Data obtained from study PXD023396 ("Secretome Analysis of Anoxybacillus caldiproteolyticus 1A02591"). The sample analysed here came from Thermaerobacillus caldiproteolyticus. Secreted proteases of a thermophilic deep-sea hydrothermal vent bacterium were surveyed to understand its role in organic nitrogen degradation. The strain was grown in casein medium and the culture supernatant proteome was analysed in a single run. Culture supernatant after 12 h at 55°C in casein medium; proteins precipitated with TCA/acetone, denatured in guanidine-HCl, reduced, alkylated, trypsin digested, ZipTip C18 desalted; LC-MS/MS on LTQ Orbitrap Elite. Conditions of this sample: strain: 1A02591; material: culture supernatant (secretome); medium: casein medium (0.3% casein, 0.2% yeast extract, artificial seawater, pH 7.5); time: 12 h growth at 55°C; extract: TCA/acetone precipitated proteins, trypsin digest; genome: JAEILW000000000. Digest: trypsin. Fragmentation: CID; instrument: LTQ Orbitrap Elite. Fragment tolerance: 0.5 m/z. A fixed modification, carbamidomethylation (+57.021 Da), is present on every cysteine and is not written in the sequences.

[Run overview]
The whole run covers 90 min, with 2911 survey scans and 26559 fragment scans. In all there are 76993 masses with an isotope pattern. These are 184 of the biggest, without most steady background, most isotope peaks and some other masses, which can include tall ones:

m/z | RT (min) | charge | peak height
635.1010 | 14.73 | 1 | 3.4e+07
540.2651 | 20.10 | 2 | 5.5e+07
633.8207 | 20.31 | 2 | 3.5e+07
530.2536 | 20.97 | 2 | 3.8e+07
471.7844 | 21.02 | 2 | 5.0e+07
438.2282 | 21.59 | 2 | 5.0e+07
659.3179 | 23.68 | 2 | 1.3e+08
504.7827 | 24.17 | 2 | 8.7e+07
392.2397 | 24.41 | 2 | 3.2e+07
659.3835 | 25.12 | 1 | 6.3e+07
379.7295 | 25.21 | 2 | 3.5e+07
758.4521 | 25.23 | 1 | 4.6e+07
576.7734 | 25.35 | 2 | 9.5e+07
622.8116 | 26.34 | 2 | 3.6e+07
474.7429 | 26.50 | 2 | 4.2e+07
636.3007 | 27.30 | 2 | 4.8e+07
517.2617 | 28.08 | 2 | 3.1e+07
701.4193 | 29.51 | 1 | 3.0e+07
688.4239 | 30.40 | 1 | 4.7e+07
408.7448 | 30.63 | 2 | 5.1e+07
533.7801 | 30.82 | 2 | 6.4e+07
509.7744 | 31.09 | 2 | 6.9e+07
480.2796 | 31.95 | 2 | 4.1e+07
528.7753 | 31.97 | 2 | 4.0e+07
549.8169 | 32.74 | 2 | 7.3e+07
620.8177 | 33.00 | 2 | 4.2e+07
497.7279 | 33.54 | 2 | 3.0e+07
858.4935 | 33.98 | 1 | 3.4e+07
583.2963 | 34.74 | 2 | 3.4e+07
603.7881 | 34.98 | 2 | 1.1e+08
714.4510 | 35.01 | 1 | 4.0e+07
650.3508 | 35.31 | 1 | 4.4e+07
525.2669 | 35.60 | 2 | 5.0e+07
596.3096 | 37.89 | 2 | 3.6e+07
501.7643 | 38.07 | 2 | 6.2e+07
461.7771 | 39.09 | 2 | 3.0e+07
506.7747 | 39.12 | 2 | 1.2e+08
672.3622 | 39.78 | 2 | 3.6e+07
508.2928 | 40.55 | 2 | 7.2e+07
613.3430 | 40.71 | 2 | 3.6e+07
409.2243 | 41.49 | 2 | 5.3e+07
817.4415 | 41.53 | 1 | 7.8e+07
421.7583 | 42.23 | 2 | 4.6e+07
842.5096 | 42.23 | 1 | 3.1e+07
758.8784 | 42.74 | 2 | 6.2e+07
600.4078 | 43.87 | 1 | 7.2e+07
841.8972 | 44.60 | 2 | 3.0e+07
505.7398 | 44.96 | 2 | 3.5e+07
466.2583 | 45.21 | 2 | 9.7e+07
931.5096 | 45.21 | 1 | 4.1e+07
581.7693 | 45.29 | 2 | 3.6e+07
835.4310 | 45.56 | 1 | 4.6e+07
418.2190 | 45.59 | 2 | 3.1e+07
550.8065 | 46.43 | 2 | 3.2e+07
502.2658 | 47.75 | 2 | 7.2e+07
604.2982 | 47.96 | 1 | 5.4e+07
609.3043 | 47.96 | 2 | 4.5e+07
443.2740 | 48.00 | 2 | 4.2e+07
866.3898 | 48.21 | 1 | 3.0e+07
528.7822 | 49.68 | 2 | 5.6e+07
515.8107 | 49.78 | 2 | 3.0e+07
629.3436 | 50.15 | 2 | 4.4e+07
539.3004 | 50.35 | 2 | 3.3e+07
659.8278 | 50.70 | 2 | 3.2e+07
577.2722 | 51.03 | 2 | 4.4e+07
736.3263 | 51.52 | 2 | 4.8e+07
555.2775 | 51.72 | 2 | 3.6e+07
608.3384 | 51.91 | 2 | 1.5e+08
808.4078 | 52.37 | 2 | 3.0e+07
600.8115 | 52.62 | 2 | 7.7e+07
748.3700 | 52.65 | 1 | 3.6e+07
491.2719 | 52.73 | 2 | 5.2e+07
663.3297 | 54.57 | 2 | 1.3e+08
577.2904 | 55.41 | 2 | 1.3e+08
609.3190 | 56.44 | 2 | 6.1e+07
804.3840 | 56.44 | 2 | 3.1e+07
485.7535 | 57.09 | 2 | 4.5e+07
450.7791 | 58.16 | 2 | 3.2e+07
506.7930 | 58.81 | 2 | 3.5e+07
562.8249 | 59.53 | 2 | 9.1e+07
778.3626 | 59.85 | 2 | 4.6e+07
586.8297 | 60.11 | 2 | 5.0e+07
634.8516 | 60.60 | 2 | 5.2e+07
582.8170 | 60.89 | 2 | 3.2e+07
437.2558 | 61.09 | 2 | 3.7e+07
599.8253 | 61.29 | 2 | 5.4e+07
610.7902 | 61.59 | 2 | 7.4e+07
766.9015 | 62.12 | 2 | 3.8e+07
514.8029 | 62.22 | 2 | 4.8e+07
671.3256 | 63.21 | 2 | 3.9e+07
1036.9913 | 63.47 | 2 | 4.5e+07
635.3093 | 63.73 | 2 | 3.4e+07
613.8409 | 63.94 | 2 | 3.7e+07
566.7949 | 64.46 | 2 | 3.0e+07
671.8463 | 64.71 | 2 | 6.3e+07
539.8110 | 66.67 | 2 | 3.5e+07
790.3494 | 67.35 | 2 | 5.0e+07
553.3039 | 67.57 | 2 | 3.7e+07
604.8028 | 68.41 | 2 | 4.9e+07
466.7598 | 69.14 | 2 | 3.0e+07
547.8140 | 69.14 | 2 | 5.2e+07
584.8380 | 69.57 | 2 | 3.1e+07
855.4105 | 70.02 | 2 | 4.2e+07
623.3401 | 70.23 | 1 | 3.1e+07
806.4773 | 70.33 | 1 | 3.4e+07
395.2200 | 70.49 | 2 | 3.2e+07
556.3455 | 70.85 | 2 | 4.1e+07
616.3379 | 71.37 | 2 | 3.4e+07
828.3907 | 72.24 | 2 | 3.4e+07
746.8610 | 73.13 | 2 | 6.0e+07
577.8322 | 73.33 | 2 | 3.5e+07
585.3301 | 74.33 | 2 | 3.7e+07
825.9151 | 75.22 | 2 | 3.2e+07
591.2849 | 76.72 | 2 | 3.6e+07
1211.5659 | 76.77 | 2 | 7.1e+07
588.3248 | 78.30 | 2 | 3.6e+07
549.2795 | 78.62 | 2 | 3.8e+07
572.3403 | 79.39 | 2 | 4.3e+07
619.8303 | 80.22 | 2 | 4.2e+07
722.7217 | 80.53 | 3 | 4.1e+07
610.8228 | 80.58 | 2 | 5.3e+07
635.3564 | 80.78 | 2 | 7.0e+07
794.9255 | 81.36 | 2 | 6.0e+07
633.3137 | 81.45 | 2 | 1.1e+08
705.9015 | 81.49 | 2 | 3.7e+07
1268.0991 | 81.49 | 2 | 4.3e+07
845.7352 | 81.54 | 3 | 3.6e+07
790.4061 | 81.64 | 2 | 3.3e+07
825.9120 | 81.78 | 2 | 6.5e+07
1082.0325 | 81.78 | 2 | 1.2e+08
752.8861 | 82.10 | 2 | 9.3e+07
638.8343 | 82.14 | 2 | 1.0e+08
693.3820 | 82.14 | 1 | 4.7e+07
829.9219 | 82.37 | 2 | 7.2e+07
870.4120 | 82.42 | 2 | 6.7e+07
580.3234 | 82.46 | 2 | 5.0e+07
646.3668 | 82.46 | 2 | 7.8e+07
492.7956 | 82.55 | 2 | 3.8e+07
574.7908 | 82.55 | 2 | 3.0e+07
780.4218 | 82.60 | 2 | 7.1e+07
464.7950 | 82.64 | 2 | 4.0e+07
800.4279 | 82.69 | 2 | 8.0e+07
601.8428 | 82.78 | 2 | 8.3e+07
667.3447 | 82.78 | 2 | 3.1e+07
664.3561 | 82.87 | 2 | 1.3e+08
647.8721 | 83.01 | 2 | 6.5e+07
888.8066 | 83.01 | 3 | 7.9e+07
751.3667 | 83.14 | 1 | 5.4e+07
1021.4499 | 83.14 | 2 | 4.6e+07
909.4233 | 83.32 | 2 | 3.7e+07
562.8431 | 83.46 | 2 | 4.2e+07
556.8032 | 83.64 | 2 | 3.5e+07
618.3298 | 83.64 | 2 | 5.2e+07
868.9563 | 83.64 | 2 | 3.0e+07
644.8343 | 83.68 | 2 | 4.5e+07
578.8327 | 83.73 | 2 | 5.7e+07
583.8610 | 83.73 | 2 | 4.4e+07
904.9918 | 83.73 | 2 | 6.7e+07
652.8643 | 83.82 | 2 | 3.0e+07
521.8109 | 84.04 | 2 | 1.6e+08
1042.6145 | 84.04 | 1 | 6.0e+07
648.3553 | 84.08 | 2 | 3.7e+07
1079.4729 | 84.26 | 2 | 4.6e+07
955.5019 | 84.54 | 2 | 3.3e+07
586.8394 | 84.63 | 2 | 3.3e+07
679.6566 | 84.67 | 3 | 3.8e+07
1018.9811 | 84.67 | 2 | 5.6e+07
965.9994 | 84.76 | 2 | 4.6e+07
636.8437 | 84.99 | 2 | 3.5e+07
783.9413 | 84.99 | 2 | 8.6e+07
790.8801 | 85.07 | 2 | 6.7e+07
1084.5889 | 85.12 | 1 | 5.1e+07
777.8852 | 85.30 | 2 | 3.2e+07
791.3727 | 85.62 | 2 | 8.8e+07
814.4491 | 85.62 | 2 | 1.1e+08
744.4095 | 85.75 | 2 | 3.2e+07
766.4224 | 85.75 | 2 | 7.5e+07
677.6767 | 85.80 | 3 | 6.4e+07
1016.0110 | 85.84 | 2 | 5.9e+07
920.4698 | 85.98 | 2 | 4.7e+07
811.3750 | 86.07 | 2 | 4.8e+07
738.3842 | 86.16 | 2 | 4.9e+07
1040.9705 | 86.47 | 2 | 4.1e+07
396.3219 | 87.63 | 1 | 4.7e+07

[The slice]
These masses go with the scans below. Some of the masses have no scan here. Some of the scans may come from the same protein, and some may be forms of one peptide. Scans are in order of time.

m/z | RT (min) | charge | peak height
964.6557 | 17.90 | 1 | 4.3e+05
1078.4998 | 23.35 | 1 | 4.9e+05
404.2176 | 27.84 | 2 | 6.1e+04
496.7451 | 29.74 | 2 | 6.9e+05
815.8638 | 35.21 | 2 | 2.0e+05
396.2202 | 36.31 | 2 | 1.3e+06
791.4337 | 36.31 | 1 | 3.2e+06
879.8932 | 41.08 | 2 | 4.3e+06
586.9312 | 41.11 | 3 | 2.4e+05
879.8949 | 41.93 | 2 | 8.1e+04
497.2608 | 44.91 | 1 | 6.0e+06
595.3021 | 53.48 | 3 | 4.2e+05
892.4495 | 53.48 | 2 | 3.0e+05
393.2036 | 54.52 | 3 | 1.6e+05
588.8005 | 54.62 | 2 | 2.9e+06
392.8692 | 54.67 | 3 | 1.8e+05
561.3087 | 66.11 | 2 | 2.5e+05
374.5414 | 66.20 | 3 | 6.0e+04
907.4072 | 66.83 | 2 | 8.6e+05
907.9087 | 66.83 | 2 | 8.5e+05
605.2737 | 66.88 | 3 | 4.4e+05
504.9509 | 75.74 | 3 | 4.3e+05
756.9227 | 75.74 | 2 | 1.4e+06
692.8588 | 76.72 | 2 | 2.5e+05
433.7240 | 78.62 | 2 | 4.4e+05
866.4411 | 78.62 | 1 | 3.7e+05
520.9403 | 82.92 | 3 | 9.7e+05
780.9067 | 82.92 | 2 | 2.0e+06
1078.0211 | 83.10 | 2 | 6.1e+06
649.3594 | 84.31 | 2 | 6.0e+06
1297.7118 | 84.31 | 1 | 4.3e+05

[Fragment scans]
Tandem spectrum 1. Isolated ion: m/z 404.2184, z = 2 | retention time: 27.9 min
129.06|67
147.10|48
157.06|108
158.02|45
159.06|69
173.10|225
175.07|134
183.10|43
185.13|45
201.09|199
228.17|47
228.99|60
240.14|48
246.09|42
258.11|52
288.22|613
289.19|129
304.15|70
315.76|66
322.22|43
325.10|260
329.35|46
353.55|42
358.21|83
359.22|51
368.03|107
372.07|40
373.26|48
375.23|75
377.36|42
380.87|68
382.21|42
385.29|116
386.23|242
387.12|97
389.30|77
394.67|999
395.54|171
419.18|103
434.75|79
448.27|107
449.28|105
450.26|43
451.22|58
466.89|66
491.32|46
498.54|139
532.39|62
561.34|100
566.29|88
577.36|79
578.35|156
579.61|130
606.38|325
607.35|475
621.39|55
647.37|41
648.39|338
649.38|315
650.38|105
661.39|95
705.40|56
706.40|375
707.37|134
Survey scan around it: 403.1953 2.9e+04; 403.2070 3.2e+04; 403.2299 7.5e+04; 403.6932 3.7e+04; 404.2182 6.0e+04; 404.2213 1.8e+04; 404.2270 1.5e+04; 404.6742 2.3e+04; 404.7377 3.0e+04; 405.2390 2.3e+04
Matched peaks:
147.10  y1
389.30  y3
607.35  y5
706.40  y6
201.09  b2
419.18  b4
532.39  b5
661.39  b6
129.06  y1-H2O
258.11  y2-H2O
183.10  b2-H2O
173.10  a2
707.37  y6 13C
Peptide call: TVAM(ox)IEK - 0.95
Source protein: Methionine--tRNA ligase (metG, A0A7V9Z9S7, Thermaerobacillus caldiproteolyticus)

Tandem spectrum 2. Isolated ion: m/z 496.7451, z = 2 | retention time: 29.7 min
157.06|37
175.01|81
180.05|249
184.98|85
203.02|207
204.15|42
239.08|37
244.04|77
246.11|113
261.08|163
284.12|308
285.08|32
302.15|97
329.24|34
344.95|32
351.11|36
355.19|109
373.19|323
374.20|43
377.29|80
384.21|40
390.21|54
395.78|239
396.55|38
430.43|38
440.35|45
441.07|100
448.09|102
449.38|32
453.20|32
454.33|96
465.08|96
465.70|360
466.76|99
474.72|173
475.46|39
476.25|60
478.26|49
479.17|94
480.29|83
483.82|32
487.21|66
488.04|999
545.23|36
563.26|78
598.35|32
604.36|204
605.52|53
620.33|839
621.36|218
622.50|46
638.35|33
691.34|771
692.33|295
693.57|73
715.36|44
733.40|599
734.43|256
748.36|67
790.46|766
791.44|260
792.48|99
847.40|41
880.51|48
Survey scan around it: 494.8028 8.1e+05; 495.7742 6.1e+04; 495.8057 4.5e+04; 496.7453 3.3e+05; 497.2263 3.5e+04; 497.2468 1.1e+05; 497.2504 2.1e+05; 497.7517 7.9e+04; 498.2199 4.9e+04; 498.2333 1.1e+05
Matched peaks:
246.11  y2
377.29  y3
448.09  y4
563.26  y5
620.33  y6
691.34  y7
790.46  y8
395.78  y8²⁺
203.02  b2
302.15  b3
373.19  b4
157.06  y1-H2O
184.98  b2-H2O
284.12  b3-H2O
355.19  b4-H2O
598.35  b7-H2O
175.01  y1 or a2
488.04  p-H2O²⁺
374.20  b4 13C
621.36  y6 13C
692.33  y7 13C
791.44  y8 13C
Peptide call: TTVAGDAMAR - 0.99
Source protein: Methionine--tRNA ligase (metG, A0A7V9Z9S7, Thermaerobacillus caldiproteolyticus)

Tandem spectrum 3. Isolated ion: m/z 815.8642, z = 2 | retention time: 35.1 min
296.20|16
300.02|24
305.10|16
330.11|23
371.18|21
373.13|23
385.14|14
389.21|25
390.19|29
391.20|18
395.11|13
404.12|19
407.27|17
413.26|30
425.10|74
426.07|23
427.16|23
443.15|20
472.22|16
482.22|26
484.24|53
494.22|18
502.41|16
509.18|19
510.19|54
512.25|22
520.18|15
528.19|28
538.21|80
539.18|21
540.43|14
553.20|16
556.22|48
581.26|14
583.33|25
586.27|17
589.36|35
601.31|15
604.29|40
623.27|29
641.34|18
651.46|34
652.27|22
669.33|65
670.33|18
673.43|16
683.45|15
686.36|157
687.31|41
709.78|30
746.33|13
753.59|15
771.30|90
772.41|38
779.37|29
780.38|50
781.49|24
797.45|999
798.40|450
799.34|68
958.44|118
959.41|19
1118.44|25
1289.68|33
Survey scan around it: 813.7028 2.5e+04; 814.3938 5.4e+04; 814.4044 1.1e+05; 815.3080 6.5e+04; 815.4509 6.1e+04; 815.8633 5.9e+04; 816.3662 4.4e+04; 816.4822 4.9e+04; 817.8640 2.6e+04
Matched peaks:
958.44  y9
1118.44  y10
1289.68  y12
709.78  y13²⁺
512.25  y5-NH3
371.18  a4
959.41  y9 13C
Peptide call: LVEGNCPDCGGPVEK - 0.80; or another sequence or form - 0.20
Source protein: Methionine--tRNA ligase (metG, A0A7V9Z9S7, Thermaerobacillus caldiproteolyticus), if the peptide is right

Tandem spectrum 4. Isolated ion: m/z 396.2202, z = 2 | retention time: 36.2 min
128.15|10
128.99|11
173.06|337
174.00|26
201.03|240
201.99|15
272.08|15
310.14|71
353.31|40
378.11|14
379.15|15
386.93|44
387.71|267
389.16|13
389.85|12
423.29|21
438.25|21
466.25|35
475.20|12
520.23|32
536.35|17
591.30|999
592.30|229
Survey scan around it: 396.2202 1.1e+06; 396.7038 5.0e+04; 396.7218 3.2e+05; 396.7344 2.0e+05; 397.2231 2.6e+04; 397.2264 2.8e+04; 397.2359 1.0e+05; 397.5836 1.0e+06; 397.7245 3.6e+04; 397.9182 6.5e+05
Compared with scan 1, this peptide measures about 16.00 Da lighter. Shared peaks include that scan's b2 and y3. Shifted by that mass: scan 1's y5 to 591.30.
Matched peaks:
389.16  y3
520.23  y4
591.30  y5
201.03  b2
173.06  a2
592.30  y5 13C
Peptide call: TVAMIEK - 0.95
Source protein: Methionine--tRNA ligase (metG, A0A7V9Z9S7, Thermaerobacillus caldiproteolyticus)

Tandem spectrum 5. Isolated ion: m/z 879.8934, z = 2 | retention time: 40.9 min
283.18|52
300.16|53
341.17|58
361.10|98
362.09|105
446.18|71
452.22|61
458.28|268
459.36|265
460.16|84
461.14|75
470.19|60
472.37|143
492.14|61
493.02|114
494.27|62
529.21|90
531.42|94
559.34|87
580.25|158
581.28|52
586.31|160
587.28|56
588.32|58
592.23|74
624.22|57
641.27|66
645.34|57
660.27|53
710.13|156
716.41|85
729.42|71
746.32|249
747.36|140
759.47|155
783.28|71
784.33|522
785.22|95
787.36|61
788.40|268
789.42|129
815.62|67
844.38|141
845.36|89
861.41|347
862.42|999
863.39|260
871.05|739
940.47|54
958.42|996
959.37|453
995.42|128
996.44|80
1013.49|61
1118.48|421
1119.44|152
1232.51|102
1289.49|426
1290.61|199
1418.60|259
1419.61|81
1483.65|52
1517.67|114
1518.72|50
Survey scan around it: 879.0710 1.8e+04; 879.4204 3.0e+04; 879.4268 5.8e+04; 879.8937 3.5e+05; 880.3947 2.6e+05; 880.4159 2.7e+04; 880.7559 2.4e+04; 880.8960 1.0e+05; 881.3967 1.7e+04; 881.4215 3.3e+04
Matched peaks:
472.37  y4
529.21  y5
586.31  y6
746.32  y7
861.41  y8
958.42  y9
1118.48  y10
1232.51  y11
1289.49  y12
645.34  y12²⁺
1418.60  y13
710.13  y13²⁺
1517.67  y14
759.47  y14²⁺
341.17  b3
470.19  b4
641.27  b6
1013.49  b9
1483.65  b14
729.42  y7-NH3
844.38  y8-NH3
940.47  y9-H2O
452.22  b4-H2O
624.22  b6-NH3
783.28  b7-H2O
784.33  b7-NH3
995.42  b9-H2O
871.05  p-H2O²⁺
587.28  y6 13C
747.36  y7 13C
785.22  b7-NH3 13C
845.36  y8-NH3 13C
959.37  y9 13C
1119.44  y10 13C
1290.61  y12 13C
1419.61  y13 13C
1518.72  y14 13C
Peptide call: QLVEGNCPDCGGPVEK - 0.99
Source protein: Methionine--tRNA ligase (metG, A0A7V9Z9S7, Thermaerobacillus caldiproteolyticus)

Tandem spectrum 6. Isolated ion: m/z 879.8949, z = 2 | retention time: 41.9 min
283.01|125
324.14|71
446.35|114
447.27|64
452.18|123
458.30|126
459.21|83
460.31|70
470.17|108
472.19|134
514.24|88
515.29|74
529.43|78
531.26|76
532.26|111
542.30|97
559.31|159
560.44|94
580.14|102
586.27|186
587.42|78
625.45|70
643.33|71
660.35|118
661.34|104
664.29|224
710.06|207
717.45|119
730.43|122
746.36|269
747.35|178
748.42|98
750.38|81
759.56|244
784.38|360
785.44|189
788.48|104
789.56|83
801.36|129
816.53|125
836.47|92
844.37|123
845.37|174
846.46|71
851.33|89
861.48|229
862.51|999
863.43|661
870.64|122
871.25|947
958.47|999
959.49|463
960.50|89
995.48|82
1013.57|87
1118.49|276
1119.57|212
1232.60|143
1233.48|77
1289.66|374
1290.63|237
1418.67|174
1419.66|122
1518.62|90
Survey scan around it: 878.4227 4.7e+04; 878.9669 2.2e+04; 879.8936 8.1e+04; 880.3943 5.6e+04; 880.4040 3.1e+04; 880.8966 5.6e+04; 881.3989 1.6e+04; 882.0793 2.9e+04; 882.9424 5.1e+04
Same precursor as scan 5. Recurring here: scan 5's y8, y9, y10, y11, y12, y13, y13²⁺ and y14²⁺.
Matched peaks:
472.19  y4
529.43  y5
586.27  y6
746.36  y7
861.48  y8
958.47  y9
1118.49  y10
1232.60  y11
1289.66  y12
1418.67  y13
710.06  y13²⁺
759.56  y14²⁺
470.17  b4
801.36  b7
1013.57  b9
844.37  y8-NH3
324.14  b3-NH3
452.18  b4-H2O
784.38  b7-NH3
995.48  b9-H2O
871.25  p-H2O²⁺
587.42  y6 13C
785.44  b7-NH3 13C
959.49  y9 13C
1119.57  y10 13C
1233.48  y11 13C
1290.63  y12 13C
1419.66  y13 13C
Peptide call: QLVEGNCPDCGGPVEK - 0.99
Source protein: Methionine--tRNA ligase (metG, A0A7V9Z9S7, Thermaerobacillus caldiproteolyticus)

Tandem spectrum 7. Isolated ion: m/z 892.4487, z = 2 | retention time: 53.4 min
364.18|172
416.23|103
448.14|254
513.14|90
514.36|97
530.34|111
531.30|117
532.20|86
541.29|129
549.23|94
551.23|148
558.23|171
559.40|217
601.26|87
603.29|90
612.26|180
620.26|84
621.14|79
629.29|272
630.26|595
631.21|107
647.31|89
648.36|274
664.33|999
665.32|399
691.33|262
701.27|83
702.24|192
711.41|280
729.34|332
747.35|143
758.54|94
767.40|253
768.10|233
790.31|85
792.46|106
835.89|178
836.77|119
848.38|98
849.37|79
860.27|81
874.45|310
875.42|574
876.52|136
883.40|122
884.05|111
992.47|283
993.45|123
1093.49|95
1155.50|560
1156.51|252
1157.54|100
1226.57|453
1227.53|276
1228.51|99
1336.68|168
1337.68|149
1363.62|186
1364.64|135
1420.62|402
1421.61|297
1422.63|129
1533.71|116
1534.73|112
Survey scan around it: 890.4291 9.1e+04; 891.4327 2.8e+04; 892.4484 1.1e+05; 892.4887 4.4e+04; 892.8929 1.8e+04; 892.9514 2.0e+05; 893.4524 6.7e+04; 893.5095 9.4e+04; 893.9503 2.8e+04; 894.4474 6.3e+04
Compared with scan 2, the neutral mass is about 791.41 Da heavier. Recurring here: scan 2's y4, y6, y7 and y8. Shifted by that mass: that scan's b3 to 1093.49 (b10 here).
Matched peaks:
448.14  y4
620.26  y6
691.33  y7
790.31  y8
992.47  y10
1155.50  y11
1226.57  y12
1363.62  y13
1420.62  y14
1533.71  y15
767.40  y15²⁺
835.89  y16²⁺
364.18  b3
558.23  b5
629.29  b6
792.46  b7
1093.49  b10
1336.68  b13
875.42  b8-H2O
530.34  a5
601.26  a6
883.40  p-H2O²⁺
876.52  b8-H2O 13C
993.45  y10 13C
1156.51  y11 13C
1227.53  y12 13C
1337.68  b13 13C
1364.64  y13 13C
1421.61  y14 13C
1534.73  y15 13C
Peptide call: LHIGHAYTTVAGDAMAR - 0.99
Source protein: Methionine--tRNA ligase (metG, A0A7V9Z9S7, Thermaerobacillus caldiproteolyticus)

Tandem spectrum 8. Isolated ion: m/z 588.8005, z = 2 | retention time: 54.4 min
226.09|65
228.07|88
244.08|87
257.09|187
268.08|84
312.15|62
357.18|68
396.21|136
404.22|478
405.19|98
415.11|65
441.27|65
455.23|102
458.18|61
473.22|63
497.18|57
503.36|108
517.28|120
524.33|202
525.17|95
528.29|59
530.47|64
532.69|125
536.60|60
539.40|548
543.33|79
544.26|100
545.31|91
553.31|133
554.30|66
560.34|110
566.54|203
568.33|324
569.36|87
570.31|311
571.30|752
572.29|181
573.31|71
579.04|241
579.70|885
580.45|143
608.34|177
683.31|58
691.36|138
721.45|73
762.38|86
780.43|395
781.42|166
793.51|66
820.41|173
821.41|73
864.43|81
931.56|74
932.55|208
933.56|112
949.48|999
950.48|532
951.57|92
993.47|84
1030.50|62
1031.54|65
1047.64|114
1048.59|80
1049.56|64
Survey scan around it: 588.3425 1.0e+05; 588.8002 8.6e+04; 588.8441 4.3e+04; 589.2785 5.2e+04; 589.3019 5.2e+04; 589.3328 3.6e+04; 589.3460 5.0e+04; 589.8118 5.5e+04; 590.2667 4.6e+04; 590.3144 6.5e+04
Matched peaks:
441.27  y3
691.36  y5
820.41  y6
949.48  y7
539.40  y8²⁺
228.07  b2
357.18  b3
1030.50  b8
931.56  y7-H2O
458.18  a4
579.70  p-H2O²⁺
821.41  y6 13C
950.48  y7 13C
Peptide call: VKEESYFFK - 0.99
Source protein: Methionine--tRNA ligase (metG, A0A7V9Z9S7, Thermaerobacillus caldiproteolyticus)

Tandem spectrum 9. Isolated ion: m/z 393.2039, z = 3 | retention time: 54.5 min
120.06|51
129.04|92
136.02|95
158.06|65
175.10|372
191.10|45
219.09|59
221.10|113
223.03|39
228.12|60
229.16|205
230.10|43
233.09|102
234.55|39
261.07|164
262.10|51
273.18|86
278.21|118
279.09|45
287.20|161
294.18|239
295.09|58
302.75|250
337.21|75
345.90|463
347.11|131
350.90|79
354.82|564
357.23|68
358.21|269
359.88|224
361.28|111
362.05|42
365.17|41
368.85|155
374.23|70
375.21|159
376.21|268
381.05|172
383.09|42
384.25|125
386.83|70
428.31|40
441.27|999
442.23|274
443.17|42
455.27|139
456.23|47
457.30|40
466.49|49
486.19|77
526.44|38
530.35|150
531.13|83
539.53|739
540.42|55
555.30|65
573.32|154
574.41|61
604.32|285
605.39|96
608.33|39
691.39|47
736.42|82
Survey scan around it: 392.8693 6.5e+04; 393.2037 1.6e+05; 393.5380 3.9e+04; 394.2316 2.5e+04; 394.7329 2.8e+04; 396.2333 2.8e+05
Matched peaks:
294.18  y2
441.27  y3
221.10  y3²⁺
604.32  y4
302.75  y4²⁺
691.39  y5
345.90  y5²⁺
539.53  y8²⁺
228.12  b2
357.23  b3
486.19  b4
573.32  b5
287.20  b5²⁺
736.42  b6
368.85  b6²⁺
129.04  y1-H2O
555.30  b5-H2O
278.21  b5-H2O²⁺
359.88  b6-H2O²⁺ or y8³⁺
120.06  immonium F
136.02  immonium Y
574.41  b5 13C
605.39  y4 13C
Peptide call: VKEESYFFK selected as M+1 - 0.99
Source protein: Methionine--tRNA ligase (metG, A0A7V9Z9S7, Thermaerobacillus caldiproteolyticus)

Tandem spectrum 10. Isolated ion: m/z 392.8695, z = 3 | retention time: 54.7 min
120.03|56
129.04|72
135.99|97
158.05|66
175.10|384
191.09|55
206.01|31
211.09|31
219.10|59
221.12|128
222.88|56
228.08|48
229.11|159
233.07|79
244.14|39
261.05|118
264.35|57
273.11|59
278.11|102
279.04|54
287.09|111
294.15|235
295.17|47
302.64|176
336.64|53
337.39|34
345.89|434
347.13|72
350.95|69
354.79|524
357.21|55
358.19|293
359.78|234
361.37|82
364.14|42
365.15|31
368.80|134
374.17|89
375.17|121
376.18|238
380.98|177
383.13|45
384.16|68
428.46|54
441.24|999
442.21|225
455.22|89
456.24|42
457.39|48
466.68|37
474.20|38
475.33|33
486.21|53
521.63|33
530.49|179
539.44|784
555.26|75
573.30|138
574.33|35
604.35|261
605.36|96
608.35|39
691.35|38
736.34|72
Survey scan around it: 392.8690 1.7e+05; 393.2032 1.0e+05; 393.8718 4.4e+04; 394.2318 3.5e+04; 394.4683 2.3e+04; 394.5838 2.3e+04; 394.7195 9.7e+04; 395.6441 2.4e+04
Same neutral mass as scan 8, in a different charge state and at about the same time. Recurring here: that scan's b2, b3, y3, y5 and y8²⁺.
Matched peaks:
294.15  y2
441.24  y3
221.12  y3²⁺
604.35  y4
302.64  y4²⁺
691.35  y5
345.89  y5²⁺
539.44  y8²⁺
228.08  b2
357.21  b3
486.21  b4
573.30  b5
287.09  b5²⁺
736.34  b6
368.80  b6²⁺
530.49  y8-H2O²⁺
278.11  b5-H2O²⁺
120.03  immonium F
135.99  immonium Y
574.33  b5 13C
605.36  y4 13C
Peptide call: VKEESYFFK - 0.99
Source protein: Methionine--tRNA ligase (metG, A0A7V9Z9S7, Thermaerobacillus caldiproteolyticus)

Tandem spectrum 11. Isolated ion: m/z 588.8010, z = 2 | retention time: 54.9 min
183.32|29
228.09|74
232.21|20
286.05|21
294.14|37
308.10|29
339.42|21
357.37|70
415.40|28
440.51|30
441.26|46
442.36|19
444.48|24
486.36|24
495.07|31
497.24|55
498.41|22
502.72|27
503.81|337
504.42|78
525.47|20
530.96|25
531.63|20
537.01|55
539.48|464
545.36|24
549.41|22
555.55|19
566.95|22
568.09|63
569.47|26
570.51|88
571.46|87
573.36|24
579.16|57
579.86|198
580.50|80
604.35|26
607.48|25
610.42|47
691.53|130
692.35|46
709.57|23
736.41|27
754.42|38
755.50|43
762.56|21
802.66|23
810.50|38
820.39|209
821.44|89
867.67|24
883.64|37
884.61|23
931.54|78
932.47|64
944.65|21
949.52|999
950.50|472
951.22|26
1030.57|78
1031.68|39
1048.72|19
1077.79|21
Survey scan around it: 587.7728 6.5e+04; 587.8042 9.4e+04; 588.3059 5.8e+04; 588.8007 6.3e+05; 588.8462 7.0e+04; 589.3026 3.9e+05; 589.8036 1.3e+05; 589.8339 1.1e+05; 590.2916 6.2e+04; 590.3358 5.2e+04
Same neutral mass as scan 10, in a different charge state and at about the same time. The peaks in common include that scan's b4, b5, b6, y2, y3, y4, y5 and y8²⁺.
Matched peaks:
294.14  y2
441.26  y3
604.35  y4
691.53  y5
820.39  y6
949.52  y7
539.48  y8²⁺
228.09  b2
357.37  b3
486.36  b4
573.36  b5
736.41  b6
883.64  b7
1030.57  b8
931.54  y7-H2O
339.42  b3-H2O
579.86  p-H2O²⁺
442.36  y3 13C
692.35  y5 13C
821.44  y6 13C
884.61  b7 13C
950.50  y7 13C
1031.68  b8 13C
Peptide call: VKEESYFFK - 0.99
Source protein: Methionine--tRNA ligase (metG, A0A7V9Z9S7, Thermaerobacillus caldiproteolyticus)

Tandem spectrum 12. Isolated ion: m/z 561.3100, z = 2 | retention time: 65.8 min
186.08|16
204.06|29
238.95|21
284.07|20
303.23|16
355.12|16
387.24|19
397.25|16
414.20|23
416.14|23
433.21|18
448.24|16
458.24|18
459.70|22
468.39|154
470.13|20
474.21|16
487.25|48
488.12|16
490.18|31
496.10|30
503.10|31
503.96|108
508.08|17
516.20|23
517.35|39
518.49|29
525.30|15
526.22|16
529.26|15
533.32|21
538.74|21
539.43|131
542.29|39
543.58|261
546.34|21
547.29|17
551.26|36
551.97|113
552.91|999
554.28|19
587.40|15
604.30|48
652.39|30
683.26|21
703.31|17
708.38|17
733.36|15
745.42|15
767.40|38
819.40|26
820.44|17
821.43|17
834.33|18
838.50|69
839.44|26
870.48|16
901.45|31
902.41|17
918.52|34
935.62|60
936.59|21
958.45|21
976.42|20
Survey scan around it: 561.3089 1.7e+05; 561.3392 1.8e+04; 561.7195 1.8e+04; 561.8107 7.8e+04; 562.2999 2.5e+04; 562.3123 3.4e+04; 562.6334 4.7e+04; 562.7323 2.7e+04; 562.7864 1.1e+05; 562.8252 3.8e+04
Matched peaks:
204.06  y2
416.14  y4
652.39  y6
767.40  y7
838.50  y8
935.62  y9
468.39  y9²⁺
819.40  b7
551.26  b5-H2O
901.45  b8-NH3
551.97  p-H2O²⁺
839.44  y8 13C
902.41  b8-NH3 13C
936.59  y9 13C
Peptide call: WPADVHLVGK - 0.99
Source protein: Methionine--tRNA ligase (metG, A0A7V9Z9S7, Thermaerobacillus caldiproteolyticus)

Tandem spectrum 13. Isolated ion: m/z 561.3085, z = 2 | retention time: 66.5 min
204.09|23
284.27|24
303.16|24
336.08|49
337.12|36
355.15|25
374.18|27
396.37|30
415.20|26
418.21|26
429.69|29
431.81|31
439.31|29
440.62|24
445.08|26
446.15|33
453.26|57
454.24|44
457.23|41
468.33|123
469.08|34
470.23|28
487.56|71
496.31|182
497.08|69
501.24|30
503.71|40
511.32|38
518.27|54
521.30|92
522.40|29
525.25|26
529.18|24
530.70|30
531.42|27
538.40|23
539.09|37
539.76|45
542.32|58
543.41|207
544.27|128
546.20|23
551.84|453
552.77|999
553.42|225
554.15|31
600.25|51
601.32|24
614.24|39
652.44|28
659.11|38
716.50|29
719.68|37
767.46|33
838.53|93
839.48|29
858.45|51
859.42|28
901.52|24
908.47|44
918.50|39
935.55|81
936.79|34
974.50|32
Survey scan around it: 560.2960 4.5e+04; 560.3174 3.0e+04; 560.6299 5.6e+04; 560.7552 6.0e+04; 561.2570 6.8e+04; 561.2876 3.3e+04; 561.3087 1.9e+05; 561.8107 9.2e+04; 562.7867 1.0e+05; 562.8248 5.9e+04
The same precursor as scan 12. The peaks in common include scan 12's y2, y6, y7, y8, y9 and y9²⁺.
Matched peaks:
204.09  y2
303.16  y3
553.42  y5
652.44  y6
767.46  y7
838.53  y8
935.55  y9
468.33  y9²⁺
284.27  b2
355.15  b3
552.77  p-H2O²⁺
839.48  y8 13C
Peptide call: WPADVHLVGK - 0.99
Source protein: Methionine--tRNA ligase (metG, A0A7V9Z9S7, Thermaerobacillus caldiproteolyticus)

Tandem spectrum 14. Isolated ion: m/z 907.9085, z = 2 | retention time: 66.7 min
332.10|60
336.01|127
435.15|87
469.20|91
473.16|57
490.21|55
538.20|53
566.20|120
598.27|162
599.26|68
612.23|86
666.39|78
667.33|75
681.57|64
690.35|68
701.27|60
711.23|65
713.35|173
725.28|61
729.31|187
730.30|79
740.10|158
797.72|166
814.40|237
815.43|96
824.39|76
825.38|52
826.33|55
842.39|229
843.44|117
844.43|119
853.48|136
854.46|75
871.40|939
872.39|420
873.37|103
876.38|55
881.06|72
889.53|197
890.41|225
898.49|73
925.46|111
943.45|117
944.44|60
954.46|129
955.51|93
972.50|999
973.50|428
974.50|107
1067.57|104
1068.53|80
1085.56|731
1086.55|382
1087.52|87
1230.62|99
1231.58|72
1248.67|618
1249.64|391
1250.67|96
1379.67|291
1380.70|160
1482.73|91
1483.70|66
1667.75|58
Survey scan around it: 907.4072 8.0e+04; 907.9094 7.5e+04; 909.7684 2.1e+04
Matched peaks:
332.10  y3
469.20  y4
598.27  y5
713.35  y6
814.40  y7
871.40  y8
972.50  y9
1085.56  y10
1248.67  y11
1379.67  y12
690.35  y12²⁺
740.10  y13²⁺
797.72  y14²⁺
336.01  b3
435.15  b4
566.20  b5
729.31  b6
842.39  b7
943.45  b8
1482.73  b13
1667.75  b15
853.48  y8-H2O
954.46  y9-H2O
1067.57  y10-H2O
1230.62  y11-H2O
711.23  b6-H2O
824.39  b7-H2O
925.46  b8-H2O
538.20  a5
701.27  a6
898.49  p-H2O²⁺
599.26  y5 13C
730.30  b6 13C
815.43  y7 13C
825.38  b7-H2O 13C
843.44  b7 13C
872.39  y8 13C
944.44  b8 13C
955.51  y9-H2O 13C
973.50  y9 13C
1086.55  y10 13C
1249.64  y11 13C
1380.70  y12 13C
1483.70  b13 13C
Peptide call: GYDVMYLTGTDEHGQK selected as M+1 - 0.99
Source protein: Methionine--tRNA ligase (metG, A0A7V9Z9S7, Thermaerobacillus caldiproteolyticus)

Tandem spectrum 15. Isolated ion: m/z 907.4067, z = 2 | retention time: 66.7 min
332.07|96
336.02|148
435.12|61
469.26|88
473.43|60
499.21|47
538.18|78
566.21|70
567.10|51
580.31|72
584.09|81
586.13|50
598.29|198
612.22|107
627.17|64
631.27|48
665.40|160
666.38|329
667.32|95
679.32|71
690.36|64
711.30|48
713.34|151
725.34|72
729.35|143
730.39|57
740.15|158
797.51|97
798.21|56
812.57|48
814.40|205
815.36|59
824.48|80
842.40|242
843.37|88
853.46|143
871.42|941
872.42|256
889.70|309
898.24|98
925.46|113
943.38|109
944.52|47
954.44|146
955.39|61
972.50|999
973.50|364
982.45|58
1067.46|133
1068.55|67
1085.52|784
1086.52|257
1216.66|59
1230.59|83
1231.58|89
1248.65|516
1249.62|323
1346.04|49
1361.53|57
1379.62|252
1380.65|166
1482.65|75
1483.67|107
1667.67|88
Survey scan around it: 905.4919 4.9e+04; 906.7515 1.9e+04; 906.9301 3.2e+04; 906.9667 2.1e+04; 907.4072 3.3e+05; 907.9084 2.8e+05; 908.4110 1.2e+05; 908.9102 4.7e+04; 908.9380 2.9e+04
Matched peaks:
332.07  y3
469.26  y4
598.29  y5
713.34  y6
814.40  y7
871.42  y8
972.50  y9
1085.52  y10
1248.65  y11
1379.62  y12
690.36  y12²⁺
740.15  y13²⁺
797.51  y14²⁺
336.02  b3
435.12  b4
566.21  b5
729.35  b6
842.40  b7
943.38  b8
1216.66  b11
1482.65  b13
1667.67  b15
580.31  y5-H2O
853.46  y8-H2O
954.44  y9-H2O
1067.46  y10-H2O
1230.59  y11-H2O
1231.58  y11-NH3
1361.53  y12-H2O
711.30  b6-H2O
824.48  b7-H2O
925.46  b8-H2O
982.45  b9-H2O
538.18  a5
898.24  p-H2O²⁺
730.39  b6 13C
815.36  y7 13C
843.37  b7 13C
872.42  y8 13C
944.52  b8 13C
973.50  y9 13C
1086.52  y10 13C
1249.62  y11 13C
1380.65  y12 13C
Peptide call: GYDVMYLTGTDEHGQK - 0.99
Source protein: Methionine--tRNA ligase (metG, A0A7V9Z9S7, Thermaerobacillus caldiproteolyticus)

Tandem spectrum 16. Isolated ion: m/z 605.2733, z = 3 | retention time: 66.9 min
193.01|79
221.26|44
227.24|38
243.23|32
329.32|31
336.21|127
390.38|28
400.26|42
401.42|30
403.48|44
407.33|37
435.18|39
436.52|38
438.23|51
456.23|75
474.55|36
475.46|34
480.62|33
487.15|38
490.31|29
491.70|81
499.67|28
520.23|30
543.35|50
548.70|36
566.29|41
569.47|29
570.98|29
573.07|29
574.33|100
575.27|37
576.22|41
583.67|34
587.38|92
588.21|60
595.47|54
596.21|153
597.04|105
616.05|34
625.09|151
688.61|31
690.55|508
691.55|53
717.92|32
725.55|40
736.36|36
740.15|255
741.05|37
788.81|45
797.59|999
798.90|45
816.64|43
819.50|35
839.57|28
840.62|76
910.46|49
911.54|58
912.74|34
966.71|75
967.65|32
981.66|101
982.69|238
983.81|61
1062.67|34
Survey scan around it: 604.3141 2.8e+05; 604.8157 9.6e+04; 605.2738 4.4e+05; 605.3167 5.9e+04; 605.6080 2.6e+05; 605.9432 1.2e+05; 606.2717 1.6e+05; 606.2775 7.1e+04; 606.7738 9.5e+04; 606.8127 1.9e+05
Same neutral mass as scan 15, in a different charge state and at about the same time. Recurring here: that scan's b3, b4, b5, y12²⁺, y13²⁺ and y14²⁺.
Matched peaks:
543.35  y10²⁺
625.09  y11²⁺
690.55  y12²⁺
740.15  y13²⁺
797.59  y14²⁺
336.21  b3
435.18  b4
566.29  b5
491.70  b9-H2O²⁺
193.01  a2
Peptide call: GYDVMYLTGTDEHGQK - 0.99
Source protein: Methionine--tRNA ligase (metG, A0A7V9Z9S7, Thermaerobacillus caldiproteolyticus)

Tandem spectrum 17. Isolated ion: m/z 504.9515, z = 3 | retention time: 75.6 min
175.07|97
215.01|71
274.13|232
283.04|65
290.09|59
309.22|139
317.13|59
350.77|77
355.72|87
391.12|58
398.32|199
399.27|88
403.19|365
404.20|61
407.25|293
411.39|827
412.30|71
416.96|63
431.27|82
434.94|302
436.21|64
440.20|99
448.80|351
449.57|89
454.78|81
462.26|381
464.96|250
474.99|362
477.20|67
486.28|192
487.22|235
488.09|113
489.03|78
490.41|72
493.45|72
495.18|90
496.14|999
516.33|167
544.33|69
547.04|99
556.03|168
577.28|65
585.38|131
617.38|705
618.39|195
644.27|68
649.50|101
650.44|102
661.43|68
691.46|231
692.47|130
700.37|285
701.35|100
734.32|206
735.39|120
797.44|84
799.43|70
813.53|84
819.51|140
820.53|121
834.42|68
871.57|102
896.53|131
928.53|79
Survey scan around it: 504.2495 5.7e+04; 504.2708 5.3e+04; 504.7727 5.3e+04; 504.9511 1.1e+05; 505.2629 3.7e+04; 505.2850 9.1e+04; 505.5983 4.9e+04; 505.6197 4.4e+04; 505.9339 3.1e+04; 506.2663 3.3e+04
Matched peaks:
175.07  y1
290.09  y2
403.19  y3
516.33  y4
617.38  y5
309.22  y5²⁺
813.53  y7
407.25  y7²⁺
928.53  y8
464.96  y8²⁺
649.50  y12²⁺
486.28  b5
585.38  b6
700.37  b7
350.77  b7²⁺
797.44  b8
896.53  b9
448.80  b9²⁺
556.03  b11²⁺
490.41  b10-H2O²⁺
547.04  b11-H2O²⁺
404.20  y3 13C
618.39  y5 13C
701.35  b7 13C
Peptide call: SKGNVVDPVTLIDR - 0.99
Source protein: Methionine--tRNA ligase (metG, A0A7V9Z9S7, Thermaerobacillus caldiproteolyticus)

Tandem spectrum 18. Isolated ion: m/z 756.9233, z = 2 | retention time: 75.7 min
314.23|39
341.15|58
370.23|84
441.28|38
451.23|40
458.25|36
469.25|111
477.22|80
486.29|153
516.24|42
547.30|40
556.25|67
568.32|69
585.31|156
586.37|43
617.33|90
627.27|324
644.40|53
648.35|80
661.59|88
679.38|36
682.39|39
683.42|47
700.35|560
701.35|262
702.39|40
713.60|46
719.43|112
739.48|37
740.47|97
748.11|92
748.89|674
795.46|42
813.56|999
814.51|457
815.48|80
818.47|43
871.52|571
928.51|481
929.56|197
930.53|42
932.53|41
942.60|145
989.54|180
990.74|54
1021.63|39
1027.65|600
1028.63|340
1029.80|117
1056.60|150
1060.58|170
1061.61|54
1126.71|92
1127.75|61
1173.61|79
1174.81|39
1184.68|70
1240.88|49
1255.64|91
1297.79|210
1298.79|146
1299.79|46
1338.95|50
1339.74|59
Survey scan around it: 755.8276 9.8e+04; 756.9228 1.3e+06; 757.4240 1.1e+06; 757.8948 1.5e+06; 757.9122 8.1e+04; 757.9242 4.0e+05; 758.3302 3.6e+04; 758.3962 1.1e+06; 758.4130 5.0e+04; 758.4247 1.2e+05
Same neutral mass as scan 17, in a different charge state and at about the same time. The peaks in common include that scan's b5, b6, b7, y4, y5, y7 and y8.
Matched peaks:
516.24  y4
617.33  y5
813.56  y7
928.51  y8
1027.65  y9
1126.71  y10
1297.79  y12
713.60  y13²⁺
486.29  b5
585.31  b6
700.35  b7
795.46  y7-H2O
370.23  b4-NH3
469.25  b5-NH3
568.32  b6-NH3
682.39  b7-H2O
683.42  b7-NH3
458.25  a5
748.11  p-H2O²⁺
748.89  p-NH3²⁺
586.37  b6 13C
701.35  b7 13C
814.51  y7 13C
929.56  y8 13C
1028.63  y9 13C
1127.75  y10 13C
1298.79  y12 13C
Peptide call: SKGNVVDPVTLIDR - 0.99
Source protein: Methionine--tRNA ligase (metG, A0A7V9Z9S7, Thermaerobacillus caldiproteolyticus)

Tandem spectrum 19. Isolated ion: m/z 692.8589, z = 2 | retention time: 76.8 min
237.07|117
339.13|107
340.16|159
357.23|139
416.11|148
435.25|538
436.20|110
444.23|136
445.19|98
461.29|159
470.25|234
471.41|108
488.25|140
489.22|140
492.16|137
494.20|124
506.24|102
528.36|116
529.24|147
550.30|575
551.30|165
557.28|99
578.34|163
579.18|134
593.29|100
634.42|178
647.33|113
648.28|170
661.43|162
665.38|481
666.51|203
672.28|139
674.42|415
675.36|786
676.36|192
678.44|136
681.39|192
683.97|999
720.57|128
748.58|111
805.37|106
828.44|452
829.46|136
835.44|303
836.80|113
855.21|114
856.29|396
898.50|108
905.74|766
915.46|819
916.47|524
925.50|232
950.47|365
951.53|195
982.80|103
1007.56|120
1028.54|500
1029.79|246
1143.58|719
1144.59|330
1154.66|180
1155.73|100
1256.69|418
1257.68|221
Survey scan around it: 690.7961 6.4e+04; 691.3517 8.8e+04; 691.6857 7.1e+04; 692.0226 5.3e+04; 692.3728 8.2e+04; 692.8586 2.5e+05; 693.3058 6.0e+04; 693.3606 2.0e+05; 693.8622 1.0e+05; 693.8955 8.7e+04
Matched peaks:
435.25  y3
550.30  y4
665.38  y5
828.44  y6
915.46  y7
1028.54  y8
1143.58  y9
1256.69  y10
357.23  b3
470.25  b4
557.28  b5
720.57  b6
835.44  b7
950.47  b8
647.33  y5-H2O
340.16  b3-NH3
683.97  p-H2O²⁺
436.20  y3 13C
551.30  y4 13C
666.51  y5 13C
829.46  y6 13C
916.47  y7 13C
951.53  b8 13C
1144.59  y9 13C
1257.68  y10 13C
Peptide call: KLDISYN(deam)DFIR - 0.99
Source protein: Methionine--tRNA ligase (metG, A0A7V9Z9S7, Thermaerobacillus caldiproteolyticus)

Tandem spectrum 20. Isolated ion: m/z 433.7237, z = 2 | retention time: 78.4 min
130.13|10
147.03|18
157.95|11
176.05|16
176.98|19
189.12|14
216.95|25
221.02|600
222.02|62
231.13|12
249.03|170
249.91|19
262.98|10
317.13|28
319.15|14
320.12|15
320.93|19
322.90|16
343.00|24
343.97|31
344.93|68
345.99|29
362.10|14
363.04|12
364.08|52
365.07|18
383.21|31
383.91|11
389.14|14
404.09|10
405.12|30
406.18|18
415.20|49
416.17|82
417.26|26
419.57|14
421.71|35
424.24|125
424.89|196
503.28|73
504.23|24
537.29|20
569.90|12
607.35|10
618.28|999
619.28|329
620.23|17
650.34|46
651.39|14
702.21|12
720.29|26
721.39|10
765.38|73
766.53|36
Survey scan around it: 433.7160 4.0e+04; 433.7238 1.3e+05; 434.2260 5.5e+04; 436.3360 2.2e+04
Matched peaks:
317.13  y3
503.28  y4
618.28  y5
765.38  y6
383.21  y6²⁺
249.03  b2
364.08  b3
720.29  b6
221.02  a2
424.89  p-H2O²⁺
365.07  b3 13C
504.23  y4 13C
619.28  y5 13C
721.39  b6 13C
766.53  y6 13C
Peptide call: TFDWGIK - 0.99
Source protein: Methionine--tRNA ligase (metG, A0A7V9Z9S7, Thermaerobacillus caldiproteolyticus)

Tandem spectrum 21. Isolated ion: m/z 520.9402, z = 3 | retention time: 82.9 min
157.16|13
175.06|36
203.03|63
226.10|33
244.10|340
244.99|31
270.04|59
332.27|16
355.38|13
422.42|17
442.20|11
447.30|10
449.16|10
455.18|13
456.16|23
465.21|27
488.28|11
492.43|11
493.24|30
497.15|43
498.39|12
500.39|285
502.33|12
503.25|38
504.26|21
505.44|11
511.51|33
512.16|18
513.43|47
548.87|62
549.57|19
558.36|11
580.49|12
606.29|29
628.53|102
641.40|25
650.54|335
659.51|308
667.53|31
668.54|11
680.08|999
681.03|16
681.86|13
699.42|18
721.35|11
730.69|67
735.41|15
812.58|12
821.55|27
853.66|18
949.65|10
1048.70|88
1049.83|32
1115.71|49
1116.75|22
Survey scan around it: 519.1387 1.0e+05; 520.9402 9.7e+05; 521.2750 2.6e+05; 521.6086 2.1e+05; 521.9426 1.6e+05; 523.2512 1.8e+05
Matched peaks:
244.10  y2
513.43  y5
456.16  y9²⁺
548.87  y10²⁺
606.29  y11²⁺
680.08  y12²⁺
730.69  y13²⁺
203.03  b2
465.21  b4
821.55  b7
1048.70  b9
659.51  b12²⁺
650.54  b12-H2O²⁺
175.06  a2
1049.83  b9 13C
Peptide call: TTFDWGIKVPGDPK - 0.99
Source protein: Methionine--tRNA ligase (metG, A0A7V9Z9S7, Thermaerobacillus caldiproteolyticus)

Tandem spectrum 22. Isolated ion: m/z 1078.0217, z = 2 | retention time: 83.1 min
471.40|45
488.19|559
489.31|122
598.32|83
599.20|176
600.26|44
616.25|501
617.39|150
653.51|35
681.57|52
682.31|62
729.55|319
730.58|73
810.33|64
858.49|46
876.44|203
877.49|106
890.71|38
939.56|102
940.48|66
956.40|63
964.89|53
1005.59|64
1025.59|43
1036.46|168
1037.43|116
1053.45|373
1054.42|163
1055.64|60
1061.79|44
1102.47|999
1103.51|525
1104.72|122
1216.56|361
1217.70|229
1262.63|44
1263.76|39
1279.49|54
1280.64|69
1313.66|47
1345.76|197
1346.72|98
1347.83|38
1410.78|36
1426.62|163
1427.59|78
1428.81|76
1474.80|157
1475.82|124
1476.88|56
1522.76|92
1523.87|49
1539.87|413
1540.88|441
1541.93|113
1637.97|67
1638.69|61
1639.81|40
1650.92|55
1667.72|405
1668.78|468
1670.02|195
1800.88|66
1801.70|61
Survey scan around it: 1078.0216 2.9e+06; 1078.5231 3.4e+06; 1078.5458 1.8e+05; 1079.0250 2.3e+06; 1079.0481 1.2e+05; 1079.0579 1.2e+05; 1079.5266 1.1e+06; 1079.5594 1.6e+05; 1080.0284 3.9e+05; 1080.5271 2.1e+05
Matched peaks:
488.19  y4
616.25  y5
729.55  y6
876.44  y7
1005.59  y8
1102.47  y9
1216.56  y10
1345.76  y11
1474.80  y12
1800.88  y14
964.89  y15²⁺
810.33  b6
939.56  b7
1053.45  b8
1279.49  b10
1426.62  b11
1539.87  b12
1667.72  b13
598.32  y5-H2O
599.20  y5-NH3
858.49  y7-H2O
1036.46  b8-NH3
1262.63  b10-NH3
1522.76  b12-NH3
489.31  y4 13C
600.26  y5-NH3 13C
617.39  y5 13C
730.58  y6 13C
877.49  y7 13C
940.48  b7 13C
1037.43  b8-NH3 13C
1054.42  b8 13C
1103.51  y9 13C
1217.70  y10 13C
1263.76  b10-NH3 13C
1346.72  y11 13C
1427.59  b11 13C
1475.82  y12 13C
1523.87  b12-NH3 13C
1540.88  b12 13C
1668.78  b13 13C
1801.70  y14 13C
Peptide call: LLQYYEENPEFIQPESR - 0.99
Source protein: Methionine--tRNA ligase (metG, A0A7V9Z9S7, Thermaerobacillus caldiproteolyticus)

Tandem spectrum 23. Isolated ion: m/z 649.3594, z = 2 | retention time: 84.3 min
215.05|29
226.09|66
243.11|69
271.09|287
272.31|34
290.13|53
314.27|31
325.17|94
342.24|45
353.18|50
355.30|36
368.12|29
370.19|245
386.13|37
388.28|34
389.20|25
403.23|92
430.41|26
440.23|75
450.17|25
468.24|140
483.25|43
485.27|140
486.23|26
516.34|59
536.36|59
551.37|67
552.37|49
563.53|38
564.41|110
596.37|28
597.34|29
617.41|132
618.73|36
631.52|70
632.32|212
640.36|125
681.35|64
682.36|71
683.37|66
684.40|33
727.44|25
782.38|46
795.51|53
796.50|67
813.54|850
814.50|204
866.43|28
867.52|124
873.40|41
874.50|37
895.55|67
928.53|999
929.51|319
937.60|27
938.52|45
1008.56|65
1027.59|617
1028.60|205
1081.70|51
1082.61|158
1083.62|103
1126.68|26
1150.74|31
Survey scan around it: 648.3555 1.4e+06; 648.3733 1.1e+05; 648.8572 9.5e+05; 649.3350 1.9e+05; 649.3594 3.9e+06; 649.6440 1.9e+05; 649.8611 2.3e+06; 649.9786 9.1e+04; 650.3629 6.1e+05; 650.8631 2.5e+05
Compared with scan 18, this peptide measures about 215.13 Da lighter. Shared peaks include scan 18's y4, y5, y7, y8, y9 and y10. Shifted by that mass: scan 18's b5 to 271.09 (b3 here), b6 to 370.19 (b4 here), b7 to 485.27 (b5 here).
Matched peaks:
290.13  y2
403.23  y3
516.34  y4
617.41  y5
813.54  y7
928.53  y8
1027.59  y9
1126.68  y10
271.09  b3
370.19  b4
485.27  b5
681.35  b7
782.38  b8
895.55  b9
1008.56  b10
386.13  y3-NH3
795.51  y7-H2O
796.50  y7-NH3
353.18  b4-NH3
468.24  b5-NH3
243.11  a3
342.24  a4
867.52  a9
640.36  p-H2O²⁺
486.23  b5 13C
814.50  y7 13C
929.51  y8 13C
1028.60  y9 13C
Peptide call: GNVVDPVTLIDR - 0.99
Source protein: Methionine--tRNA ligase (metG, A0A7V9Z9S7, Thermaerobacillus caldiproteolyticus)

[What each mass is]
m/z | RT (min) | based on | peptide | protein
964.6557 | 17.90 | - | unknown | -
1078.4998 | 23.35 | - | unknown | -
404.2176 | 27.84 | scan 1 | TVAM(ox)IEK | metG
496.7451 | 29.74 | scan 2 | TTVAGDAMAR | metG
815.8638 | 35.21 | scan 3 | LVEGNCPDCGGPVEK (uncertain) | metG, if the peptide is right
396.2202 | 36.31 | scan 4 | TVAMIEK | metG
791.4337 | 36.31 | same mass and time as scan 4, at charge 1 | TVAMIEK | metG
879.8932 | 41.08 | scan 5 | QLVEGNCPDCGGPVEK | metG
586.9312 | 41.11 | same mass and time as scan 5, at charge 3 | QLVEGNCPDCGGPVEK | metG
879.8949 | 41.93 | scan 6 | QLVEGNCPDCGGPVEK | metG
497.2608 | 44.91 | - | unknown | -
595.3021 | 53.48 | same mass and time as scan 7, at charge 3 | LHIGHAYTTVAGDAMAR | metG
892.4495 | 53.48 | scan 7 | LHIGHAYTTVAGDAMAR | metG
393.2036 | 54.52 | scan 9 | VKEESYFFK selected as M+1 | metG
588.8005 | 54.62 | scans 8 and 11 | VKEESYFFK | metG
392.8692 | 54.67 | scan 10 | VKEESYFFK | metG
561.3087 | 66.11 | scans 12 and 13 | WPADVHLVGK | metG
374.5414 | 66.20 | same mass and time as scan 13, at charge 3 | WPADVHLVGK | metG
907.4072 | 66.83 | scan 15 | GYDVMYLTGTDEHGQK | metG
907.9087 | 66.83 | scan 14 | GYDVMYLTGTDEHGQK selected as M+1 | metG
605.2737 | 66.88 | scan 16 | GYDVMYLTGTDEHGQK | metG
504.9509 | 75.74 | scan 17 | SKGNVVDPVTLIDR | metG
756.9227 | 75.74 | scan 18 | SKGNVVDPVTLIDR | metG
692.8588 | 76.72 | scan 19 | KLDISYN(deam)DFIR | metG
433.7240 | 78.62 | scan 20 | TFDWGIK | metG
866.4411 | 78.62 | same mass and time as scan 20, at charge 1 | TFDWGIK | metG
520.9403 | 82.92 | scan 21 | TTFDWGIKVPGDPK | metG
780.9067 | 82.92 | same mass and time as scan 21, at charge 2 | TTFDWGIKVPGDPK | metG
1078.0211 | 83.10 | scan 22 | LLQYYEENPEFIQPESR | metG
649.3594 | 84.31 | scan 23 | GNVVDPVTLIDR | metG
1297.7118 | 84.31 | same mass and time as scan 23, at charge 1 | GNVVDPVTLIDR | metG

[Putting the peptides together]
- Scans 1, 2, 4, 5, 6, 7, 8, 9, 10, 11, 12, 13, 14, 15, 16, 17, 18, 19, 20, 21, 22 and 23: 13 peptides of Methionine--tRNA ligase (metG, A0A7V9Z9S7, Thermaerobacillus caldiproteolyticus). These scans cover residues 19-35, 41-56, 85-95, 139-163, 171-187, 208-221, 252-261, 302-315 and 361-367 of its 645 residues. Scan 3 may belong here too.